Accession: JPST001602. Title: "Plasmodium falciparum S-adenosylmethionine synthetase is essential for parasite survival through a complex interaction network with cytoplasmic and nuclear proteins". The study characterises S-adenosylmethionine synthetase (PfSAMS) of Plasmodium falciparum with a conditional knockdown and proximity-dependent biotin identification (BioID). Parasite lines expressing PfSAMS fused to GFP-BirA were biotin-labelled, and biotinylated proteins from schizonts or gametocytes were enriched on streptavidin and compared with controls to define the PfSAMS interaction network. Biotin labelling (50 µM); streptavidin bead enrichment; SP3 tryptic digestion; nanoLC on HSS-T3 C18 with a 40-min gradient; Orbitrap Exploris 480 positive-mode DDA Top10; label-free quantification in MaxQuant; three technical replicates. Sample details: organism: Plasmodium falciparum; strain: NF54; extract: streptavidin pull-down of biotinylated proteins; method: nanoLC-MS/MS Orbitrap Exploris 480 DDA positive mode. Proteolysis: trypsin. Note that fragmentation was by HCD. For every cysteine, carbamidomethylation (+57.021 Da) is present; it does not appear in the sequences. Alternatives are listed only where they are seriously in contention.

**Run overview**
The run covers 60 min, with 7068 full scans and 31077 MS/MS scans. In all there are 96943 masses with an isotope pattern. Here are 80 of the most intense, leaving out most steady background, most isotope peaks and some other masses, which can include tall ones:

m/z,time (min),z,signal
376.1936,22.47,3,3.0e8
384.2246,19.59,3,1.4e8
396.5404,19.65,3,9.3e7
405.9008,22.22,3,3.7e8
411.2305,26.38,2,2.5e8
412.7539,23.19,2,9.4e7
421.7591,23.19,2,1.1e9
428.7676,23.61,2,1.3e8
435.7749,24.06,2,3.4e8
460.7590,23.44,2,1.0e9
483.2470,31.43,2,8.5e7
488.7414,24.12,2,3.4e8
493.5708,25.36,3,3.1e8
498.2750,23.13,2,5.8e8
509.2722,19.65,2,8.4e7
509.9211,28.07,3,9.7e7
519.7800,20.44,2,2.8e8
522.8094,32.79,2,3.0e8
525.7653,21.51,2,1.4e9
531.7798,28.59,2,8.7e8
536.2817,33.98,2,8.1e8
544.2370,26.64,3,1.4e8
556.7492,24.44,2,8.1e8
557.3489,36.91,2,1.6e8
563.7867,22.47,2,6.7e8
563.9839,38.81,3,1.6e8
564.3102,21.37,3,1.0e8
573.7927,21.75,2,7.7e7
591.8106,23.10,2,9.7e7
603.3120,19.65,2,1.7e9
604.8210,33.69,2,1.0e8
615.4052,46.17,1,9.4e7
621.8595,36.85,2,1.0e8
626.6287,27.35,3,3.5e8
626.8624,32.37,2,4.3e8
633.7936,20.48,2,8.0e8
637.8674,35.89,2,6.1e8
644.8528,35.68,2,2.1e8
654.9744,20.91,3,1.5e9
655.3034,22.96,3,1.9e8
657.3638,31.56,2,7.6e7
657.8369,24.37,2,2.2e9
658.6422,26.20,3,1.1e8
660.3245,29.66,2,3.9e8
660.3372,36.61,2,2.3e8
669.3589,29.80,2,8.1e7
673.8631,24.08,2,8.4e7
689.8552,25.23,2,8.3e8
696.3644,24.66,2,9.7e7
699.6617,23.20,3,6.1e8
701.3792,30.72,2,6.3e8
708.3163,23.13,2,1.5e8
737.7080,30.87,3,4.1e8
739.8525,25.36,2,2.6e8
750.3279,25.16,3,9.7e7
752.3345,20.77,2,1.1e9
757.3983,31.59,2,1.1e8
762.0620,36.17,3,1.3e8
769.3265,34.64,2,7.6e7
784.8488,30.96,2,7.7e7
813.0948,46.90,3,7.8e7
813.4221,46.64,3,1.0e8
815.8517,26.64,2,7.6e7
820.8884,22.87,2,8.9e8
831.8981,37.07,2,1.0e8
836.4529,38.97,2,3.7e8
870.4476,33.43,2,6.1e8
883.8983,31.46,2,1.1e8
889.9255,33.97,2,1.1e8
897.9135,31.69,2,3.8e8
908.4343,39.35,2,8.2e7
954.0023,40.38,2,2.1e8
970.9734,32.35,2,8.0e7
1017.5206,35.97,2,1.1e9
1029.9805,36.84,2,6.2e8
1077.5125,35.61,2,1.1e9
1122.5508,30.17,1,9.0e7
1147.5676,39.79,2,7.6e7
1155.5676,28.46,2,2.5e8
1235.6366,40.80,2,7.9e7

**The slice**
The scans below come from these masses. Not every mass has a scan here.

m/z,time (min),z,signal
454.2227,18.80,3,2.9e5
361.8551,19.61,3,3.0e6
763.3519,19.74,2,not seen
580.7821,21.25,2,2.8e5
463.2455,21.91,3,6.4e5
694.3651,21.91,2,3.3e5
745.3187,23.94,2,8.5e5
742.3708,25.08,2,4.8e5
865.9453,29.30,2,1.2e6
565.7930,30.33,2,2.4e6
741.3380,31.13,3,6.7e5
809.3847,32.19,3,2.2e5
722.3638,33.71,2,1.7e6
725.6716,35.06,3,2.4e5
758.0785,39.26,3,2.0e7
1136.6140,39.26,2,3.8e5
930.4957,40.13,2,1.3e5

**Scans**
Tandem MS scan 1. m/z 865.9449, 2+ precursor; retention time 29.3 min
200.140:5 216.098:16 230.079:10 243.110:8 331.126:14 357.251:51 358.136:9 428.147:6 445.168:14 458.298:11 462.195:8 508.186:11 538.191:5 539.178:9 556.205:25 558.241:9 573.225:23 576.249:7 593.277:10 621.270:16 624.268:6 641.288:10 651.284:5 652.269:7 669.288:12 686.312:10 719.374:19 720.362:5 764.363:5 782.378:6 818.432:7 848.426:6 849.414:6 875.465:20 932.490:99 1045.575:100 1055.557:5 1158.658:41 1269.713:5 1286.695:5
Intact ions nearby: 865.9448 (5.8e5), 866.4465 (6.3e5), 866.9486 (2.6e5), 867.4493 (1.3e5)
Peak annotations:
- 357.251: y3+
- 458.298: y4+
- 719.374: y6+
- 875.465: y8+
- 932.490: y9+
- 1045.575: y10+
- 1158.658: y11+
- 216.098: b2+
- 331.126: b3+
- 445.168: b4+
- 573.225: b5+
- 686.312: b6+
- 428.147: b4-NH3+
- 556.205: b5-NH3+
- 669.288: b6-NH3+
- 782.378: b7-NH3+
- 230.079: internal-ND
- 243.110: internal-NQ
- 358.136: internal-DNQ
Leading candidate: TNDNQILGGVCTTPLK [0.99]

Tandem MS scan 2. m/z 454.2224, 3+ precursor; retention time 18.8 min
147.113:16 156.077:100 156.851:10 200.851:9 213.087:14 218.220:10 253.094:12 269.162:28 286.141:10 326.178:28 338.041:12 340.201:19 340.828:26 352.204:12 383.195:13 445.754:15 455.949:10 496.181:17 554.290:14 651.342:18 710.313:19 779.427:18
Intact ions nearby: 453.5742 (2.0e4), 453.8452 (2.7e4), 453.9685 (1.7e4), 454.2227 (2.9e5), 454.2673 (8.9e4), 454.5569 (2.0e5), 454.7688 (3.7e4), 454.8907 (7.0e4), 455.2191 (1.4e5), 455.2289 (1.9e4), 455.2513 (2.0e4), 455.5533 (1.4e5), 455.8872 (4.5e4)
Peak annotations:
- 156.077: y1+
- 269.162: y2+
- 340.201: y3+
- 554.290: y5+
- 651.342: y6+
- 326.178: y6++
- 352.204: b3+
- 710.313: b6+
- 213.087: internal-DP
- 253.094: internal-HD
- 286.141: internal-DVA
- 383.195: internal-PDVA
- 496.181: internal-HDQD
Leading candidate: LTHDQDPDVALH [0.99]

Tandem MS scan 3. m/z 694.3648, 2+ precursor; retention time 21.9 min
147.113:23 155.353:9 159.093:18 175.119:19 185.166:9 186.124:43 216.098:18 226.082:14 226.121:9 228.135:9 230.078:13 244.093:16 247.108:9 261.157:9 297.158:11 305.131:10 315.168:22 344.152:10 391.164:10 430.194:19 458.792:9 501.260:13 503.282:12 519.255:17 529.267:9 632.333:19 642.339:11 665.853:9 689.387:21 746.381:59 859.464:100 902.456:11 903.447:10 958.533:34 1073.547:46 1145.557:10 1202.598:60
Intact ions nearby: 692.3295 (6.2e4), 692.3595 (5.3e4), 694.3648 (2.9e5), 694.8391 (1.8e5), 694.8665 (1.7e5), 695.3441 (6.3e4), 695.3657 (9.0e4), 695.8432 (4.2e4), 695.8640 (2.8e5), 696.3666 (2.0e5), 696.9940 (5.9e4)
Peak annotations:
- 175.119: y1+
- 519.255: y4+
- 632.333: y5+
- 746.381: y6+
- 859.464: y7+
- 958.533: y8+
- 1073.547: y9+
- 1202.598: y10+
- 665.853: y11++
- 186.124: b2+
- 315.168: b3+
- 430.194: b4+
- 529.267: b5+
- 642.339: b6+
- 297.158: b3-H2O+
- 216.098: internal-TN
- 226.082: internal-NE-H2O
- 228.135: internal-IN
- 244.093: internal-NE
Leading candidate: GKEDVINLTNER [0.99]

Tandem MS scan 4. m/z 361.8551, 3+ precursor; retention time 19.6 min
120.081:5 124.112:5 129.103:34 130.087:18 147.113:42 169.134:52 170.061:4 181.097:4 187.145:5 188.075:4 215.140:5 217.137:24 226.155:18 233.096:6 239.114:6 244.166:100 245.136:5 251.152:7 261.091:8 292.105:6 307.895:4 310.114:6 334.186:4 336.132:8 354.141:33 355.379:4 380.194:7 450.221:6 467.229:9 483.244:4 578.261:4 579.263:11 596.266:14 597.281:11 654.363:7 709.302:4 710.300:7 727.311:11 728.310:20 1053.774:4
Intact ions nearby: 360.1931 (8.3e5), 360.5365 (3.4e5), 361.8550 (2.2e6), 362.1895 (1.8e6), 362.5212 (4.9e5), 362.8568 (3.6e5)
Peak annotations:
- 147.113: y1+
- 215.140: b2+
- 467.229: b4+
- 596.266: b5+
- 710.300: b6+
- 129.103: y1-H2O+
- 130.087: y1-NH3+
- 578.261: b5-H2O+
- 187.145: a2+
Leading candidate: ITDHENNLK [0.70]; something unlisted [0.30]

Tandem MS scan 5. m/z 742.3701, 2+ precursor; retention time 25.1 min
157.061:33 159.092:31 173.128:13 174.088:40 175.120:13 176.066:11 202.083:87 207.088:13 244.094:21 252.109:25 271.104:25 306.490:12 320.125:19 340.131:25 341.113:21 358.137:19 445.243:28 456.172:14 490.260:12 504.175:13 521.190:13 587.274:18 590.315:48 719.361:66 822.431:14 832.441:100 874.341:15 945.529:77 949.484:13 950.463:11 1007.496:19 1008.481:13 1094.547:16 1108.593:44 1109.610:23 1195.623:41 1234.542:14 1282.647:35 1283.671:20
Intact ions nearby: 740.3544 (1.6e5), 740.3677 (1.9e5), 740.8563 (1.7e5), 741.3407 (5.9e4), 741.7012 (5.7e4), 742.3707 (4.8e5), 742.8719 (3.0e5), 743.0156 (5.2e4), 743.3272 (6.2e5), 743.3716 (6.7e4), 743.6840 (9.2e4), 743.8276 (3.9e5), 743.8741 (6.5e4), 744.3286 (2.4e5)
Peak annotations:
- 590.315: y5+
- 719.361: y6+
- 832.441: y7+
- 945.529: y8+
- 1108.593: y9+
- 1195.623: y10+
- 1282.647: y11+
- 202.083: b2+
- 271.104: b3-H2O+
- 358.137: b4-H2O+
- 174.088: a2+
- 244.094: internal-NE
Leading candidate: NSSSYLLETNEVK [0.99]

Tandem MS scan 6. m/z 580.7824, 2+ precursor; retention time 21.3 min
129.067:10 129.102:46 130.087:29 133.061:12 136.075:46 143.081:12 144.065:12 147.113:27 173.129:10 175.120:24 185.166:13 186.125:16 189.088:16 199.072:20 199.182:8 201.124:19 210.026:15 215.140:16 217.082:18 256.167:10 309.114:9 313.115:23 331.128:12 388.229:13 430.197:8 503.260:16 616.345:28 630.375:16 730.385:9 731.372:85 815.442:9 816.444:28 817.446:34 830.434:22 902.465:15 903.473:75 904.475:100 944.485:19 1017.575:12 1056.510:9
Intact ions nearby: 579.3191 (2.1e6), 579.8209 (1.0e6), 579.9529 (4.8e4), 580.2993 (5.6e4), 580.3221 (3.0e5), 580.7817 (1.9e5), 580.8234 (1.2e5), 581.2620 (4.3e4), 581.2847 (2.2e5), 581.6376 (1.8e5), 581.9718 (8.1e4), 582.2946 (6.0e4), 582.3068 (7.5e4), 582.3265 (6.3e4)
Peak annotations: -
Leading candidate: not identified

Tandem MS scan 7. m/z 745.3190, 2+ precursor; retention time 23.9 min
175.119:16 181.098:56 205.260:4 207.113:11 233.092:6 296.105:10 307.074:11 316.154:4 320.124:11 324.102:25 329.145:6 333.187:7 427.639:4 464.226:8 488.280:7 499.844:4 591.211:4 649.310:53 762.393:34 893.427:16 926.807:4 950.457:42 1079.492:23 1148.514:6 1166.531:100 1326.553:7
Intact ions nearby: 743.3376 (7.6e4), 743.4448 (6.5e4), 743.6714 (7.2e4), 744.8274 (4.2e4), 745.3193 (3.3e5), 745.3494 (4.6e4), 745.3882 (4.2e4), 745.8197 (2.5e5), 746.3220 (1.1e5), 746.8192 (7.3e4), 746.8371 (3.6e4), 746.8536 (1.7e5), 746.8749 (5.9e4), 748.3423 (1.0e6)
Peak annotations:
- 175.119: y1+
- 333.187: y3+
- 464.226: y4+
- 649.310: y6+
- 762.393: y7+
- 893.427: y8+
- 950.457: y9+
- 1079.492: y10+
- 1166.531: y11+
- 1326.553: y12+
- 324.102: b2+
- 316.154: y6-H2O++
- 1148.514: y11-H2O+
- 296.105: a2+
Leading candidate: YCSEGMIGQMSAR [0.99]

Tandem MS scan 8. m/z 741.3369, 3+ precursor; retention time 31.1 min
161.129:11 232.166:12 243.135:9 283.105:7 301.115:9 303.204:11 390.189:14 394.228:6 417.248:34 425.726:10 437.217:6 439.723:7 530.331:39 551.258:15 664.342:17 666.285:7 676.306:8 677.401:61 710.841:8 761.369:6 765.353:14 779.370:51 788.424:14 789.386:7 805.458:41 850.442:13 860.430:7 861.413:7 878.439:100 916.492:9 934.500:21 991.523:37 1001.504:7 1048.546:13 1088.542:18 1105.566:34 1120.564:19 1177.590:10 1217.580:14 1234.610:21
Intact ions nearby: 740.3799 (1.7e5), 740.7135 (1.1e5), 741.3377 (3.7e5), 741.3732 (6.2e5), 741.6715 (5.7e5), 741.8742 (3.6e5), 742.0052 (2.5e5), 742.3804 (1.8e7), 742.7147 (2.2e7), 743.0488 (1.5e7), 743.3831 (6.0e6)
Peak annotations:
- 676.306: b6+
- 789.386: b7+
- 437.217: b8-NH3++
Leading candidate: RAFDDAITEFDNVSEDSYK [0.60]; something unlisted [0.40]

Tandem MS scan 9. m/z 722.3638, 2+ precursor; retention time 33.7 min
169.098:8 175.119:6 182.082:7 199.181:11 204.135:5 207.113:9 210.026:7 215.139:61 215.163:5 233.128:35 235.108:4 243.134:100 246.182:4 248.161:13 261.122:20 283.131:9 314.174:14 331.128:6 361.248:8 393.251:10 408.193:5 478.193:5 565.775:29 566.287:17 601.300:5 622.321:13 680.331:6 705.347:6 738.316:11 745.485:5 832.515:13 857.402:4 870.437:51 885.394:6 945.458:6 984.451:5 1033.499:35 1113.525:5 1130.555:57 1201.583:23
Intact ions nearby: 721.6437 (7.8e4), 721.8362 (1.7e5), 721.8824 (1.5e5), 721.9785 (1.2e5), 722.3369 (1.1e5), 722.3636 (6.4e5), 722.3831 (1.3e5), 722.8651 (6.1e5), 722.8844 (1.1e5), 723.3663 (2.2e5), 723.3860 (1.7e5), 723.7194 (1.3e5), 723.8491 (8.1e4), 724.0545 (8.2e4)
Peak annotations:
- 246.182: y2+
- 393.251: y3+
- 622.321: y5+
- 870.437: y7+
- 1033.499: y8+
- 1130.555: y9+
- 565.775: y9++
- 1201.583: y10+
- 601.300: y10++
- 243.134: b2+
- 314.174: b3+
- 1113.525: y9-NH3+
- 215.139: a2+
- 169.098: internal-AP
- 233.128: internal-PY-CO
- 261.122: internal-PY
- 331.128: internal-TND
- 408.193: internal-PYF
- 478.193: internal-FTND
- 738.316: internal-PYFTND
Leading candidate: IEAPYFTNDFVK [0.99]

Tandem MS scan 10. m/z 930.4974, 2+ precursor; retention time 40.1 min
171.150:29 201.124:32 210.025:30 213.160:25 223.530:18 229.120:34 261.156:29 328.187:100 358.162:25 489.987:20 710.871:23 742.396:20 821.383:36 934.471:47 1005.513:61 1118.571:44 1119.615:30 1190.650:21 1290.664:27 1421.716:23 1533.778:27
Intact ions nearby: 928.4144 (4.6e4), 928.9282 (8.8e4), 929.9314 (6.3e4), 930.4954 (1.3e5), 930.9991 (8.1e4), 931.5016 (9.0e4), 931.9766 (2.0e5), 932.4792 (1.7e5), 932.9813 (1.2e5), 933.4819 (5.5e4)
Peak annotations:
- 261.156: y2+
- 821.383: y7+
- 934.471: y8+
- 1005.513: y9+
- 1118.571: y10+
- 1290.664: y12+
- 213.160: b2+
- 328.187: b3+
- 742.396: b7+
- 201.124: internal-LD-CO
- 229.120: internal-LD
- 358.162: internal-DIE
Leading candidate: VLDIETALALCDATLNK [0.99]

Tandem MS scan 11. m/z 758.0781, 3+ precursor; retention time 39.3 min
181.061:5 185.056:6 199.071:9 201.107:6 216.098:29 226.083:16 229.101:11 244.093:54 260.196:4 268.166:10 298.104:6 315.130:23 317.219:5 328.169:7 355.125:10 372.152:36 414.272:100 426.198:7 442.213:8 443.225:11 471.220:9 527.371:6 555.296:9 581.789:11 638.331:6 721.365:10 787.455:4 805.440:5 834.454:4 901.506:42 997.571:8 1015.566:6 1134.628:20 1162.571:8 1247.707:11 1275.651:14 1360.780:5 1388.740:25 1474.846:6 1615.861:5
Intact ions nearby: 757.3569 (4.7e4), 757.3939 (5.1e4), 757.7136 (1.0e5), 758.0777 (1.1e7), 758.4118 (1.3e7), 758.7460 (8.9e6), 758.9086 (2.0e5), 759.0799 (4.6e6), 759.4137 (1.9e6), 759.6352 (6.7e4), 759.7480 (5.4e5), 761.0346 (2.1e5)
Peak annotations:
- 260.196: y2+
- 317.219: y3+
- 414.272: y4+
- 997.571: y9+
- 1134.628: y10+
- 1247.707: y11+
- 1474.846: y13+
- 787.455: y14++
- 901.506: y16++
- 244.093: b2+
- 315.130: b3+
- 372.152: b4+
- 471.220: b5+
- 1275.651: b12+
- 638.331: b12++
- 226.083: b2-H2O+
- 298.104: b3-NH3+
- 355.125: b4-NH3+
- 216.098: a2+
- 443.225: a5+
- 201.107: internal-PM-CO
- 229.101: internal-PM
- 268.166: internal-IPG
- 328.169: internal-VPM
- 442.213: internal-PMVN
- 555.296: internal-PMVNL
Leading candidate: NEAGVPMVNLLHNENIIPGIK [0.99]

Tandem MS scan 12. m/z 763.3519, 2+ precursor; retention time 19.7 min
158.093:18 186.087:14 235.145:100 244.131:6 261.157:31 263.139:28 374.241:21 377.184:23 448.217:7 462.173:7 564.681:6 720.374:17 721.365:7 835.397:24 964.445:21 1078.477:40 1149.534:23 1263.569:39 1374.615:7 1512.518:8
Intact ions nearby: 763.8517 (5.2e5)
Peak annotations:
- 261.157: y2+
- 374.241: y3+
- 720.374: y6+
- 835.397: y7+
- 964.445: y8+
- 1078.477: y9+
- 1149.534: y10+
- 1263.569: y11+
- 263.139: b2+
- 377.184: b3+
- 448.217: b4+
- 244.131: y2-NH3+
- 235.145: a2+
- 158.093: internal-NA-CO
- 186.087: internal-NA
Leading candidate: YVNANEDSCVLNK [0.99]

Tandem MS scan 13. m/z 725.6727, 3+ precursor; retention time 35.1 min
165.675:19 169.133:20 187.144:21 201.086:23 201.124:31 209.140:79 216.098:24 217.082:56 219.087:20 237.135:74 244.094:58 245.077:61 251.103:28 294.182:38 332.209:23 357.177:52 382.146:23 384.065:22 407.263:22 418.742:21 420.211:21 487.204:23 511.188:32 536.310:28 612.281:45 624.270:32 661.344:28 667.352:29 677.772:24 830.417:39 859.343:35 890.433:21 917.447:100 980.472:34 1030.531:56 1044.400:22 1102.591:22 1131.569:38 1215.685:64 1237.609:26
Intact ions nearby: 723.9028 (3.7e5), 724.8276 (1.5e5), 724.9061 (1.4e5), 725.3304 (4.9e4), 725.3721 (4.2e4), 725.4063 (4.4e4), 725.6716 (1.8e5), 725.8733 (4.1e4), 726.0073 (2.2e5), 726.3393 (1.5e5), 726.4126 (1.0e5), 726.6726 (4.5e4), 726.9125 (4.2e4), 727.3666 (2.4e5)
Peak annotations:
- 294.182: y2+
- 407.263: y3+
- 536.310: y4+
- 667.352: y5+
- 830.417: y6+
- 917.447: y7+
- 1030.531: y8+
- 1131.569: y9+
- 245.077: b2+
- 859.343: b7+
- 487.204: b8++
- 217.082: a2+
- 382.146: internal-SYM
- 511.188: internal-SYME
Leading candidate: DEENKENNATLSYMELFK [0.99]

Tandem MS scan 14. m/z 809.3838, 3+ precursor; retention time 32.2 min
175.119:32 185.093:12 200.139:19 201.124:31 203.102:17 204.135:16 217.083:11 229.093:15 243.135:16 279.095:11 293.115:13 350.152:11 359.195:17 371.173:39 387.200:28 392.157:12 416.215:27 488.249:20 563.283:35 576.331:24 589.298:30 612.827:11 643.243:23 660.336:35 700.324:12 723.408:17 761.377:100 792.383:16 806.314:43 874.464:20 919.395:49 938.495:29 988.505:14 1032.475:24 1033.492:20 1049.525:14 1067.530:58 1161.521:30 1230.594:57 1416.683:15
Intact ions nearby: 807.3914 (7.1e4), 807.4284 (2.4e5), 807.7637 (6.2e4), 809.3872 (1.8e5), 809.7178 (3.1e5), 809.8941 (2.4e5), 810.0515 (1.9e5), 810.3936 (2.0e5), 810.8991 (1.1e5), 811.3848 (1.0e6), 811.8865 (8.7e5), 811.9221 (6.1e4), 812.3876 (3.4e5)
Peak annotations:
- 175.119: y1+
- 387.200: y3+
- 488.249: y4+
- 589.298: y5+
- 660.336: y6+
- 761.377: y7+
- 874.464: y8+
- 988.505: y9+
- 643.243: b5+
- 806.314: b6+
- 919.395: b7+
- 1032.475: b8+
- 1161.521: b9+
- 185.093: internal-TT-H2O
- 203.102: internal-TT
- 229.093: internal-NN
- 243.135: internal-IE
- 293.115: internal-EY
- 392.157: internal-YNN
Leading candidate: NEHFDYIIEYNNLTATTPDR [0.99]

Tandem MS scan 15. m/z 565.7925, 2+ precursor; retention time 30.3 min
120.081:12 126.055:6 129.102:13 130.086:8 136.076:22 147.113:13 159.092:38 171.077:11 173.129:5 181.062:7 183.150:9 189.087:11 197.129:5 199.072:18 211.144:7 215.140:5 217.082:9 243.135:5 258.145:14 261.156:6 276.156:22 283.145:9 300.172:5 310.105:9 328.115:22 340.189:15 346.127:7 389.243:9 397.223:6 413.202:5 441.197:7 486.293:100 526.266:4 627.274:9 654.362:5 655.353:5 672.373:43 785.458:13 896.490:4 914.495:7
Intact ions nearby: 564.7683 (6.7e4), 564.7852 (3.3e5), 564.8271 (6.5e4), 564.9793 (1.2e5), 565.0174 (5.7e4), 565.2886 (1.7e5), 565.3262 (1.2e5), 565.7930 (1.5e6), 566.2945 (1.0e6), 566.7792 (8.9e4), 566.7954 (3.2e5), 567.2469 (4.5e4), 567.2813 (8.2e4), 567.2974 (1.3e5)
Peak annotations:
- 147.113: y1+
- 276.156: y2+
- 389.243: y3+
- 486.293: y4+
- 672.373: y5+
- 785.458: y6+
- 914.495: y7+
- 217.082: b2+
- 346.127: b3+
- 129.102: y1-H2O+
- 130.086: y1-NH3+
- 258.145: y2-H2O+
- 654.362: y5-H2O+
- 655.353: y5-NH3+
- 896.490: y7-H2O+
- 199.072: b2-H2O+
- 328.115: b3-H2O+
- 441.197: b4-H2O+
- 627.274: b5-H2O+
- 189.087: a2+
- 183.150: internal-PI-CO
- 211.144: internal-PI
- 215.140: internal-EL-CO
- 243.135: internal-EL
- 300.172: internal-LW
- 340.189: internal-PIE
- 397.223: internal-LWP
- 526.266: internal-ELWP
- 159.092: imm(W)
Leading candidate: ESELWPIEK [0.99]

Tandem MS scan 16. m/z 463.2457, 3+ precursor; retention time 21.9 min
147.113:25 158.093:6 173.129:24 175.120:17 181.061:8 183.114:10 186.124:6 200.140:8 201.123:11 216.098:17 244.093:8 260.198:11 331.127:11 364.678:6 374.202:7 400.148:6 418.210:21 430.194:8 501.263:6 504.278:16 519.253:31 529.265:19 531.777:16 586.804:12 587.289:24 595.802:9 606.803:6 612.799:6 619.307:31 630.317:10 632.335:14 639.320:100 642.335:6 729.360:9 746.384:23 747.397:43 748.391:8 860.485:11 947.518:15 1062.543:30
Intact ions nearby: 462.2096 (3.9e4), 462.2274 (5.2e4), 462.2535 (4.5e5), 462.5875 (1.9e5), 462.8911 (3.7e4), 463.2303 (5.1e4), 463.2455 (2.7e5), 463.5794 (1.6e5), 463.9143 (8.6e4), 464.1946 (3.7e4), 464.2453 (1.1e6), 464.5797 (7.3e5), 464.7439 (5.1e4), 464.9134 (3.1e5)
The same neutral mass as scan 3, at another charge and at about the same time. Shared peaks include that scan's b2+, b4+, b5+, b6+, y1+, y4+, y5+ and y6+.
Peak annotations:
- 175.120: y1+
- 418.210: y3+
- 519.253: y4+
- 632.335: y5+
- 746.384: y6+
- 186.124: b2+
- 430.194: b4+
- 529.265: b5+
- 642.335: b6+
- 158.093: y1-NH3+
- 729.360: y6-NH3+
Leading candidate: GKEDVINLTNER [0.99]
Probable co-eluting peptide: ISQDSIKDELSR (3+, m/z 464.24): b2+ 201.123, y4+ 504.278, y5+ 619.307, y6+ 747.397, y7+ 860.485, y8+ 947.518, y9+ 1062.543

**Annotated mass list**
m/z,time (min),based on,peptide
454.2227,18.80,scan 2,LTHDQDPDVALH
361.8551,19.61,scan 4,ITDHENNLK (uncertain)
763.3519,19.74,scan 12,YVNANEDSCVLNK
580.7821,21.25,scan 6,unknown
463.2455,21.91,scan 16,GKEDVINLTNER
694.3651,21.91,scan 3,GKEDVINLTNER
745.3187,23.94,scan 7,YCSEGMIGQMSAR
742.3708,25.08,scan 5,NSSSYLLETNEVK
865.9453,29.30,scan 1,TNDNQILGGVCTTPLK
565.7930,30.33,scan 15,ESELWPIEK
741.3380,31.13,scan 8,RAFDDAITEFDNVSEDSYK (uncertain)
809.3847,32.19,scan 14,NEHFDYIIEYNNLTATTPDR
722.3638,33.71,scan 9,IEAPYFTNDFVK
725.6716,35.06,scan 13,DEENKENNATLSYMELFK
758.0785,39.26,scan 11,NEAGVPMVNLLHNENIIPGIK
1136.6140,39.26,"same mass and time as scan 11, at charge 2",NEAGVPMVNLLHNENIIPGIK
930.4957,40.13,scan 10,VLDIETALALCDATLNK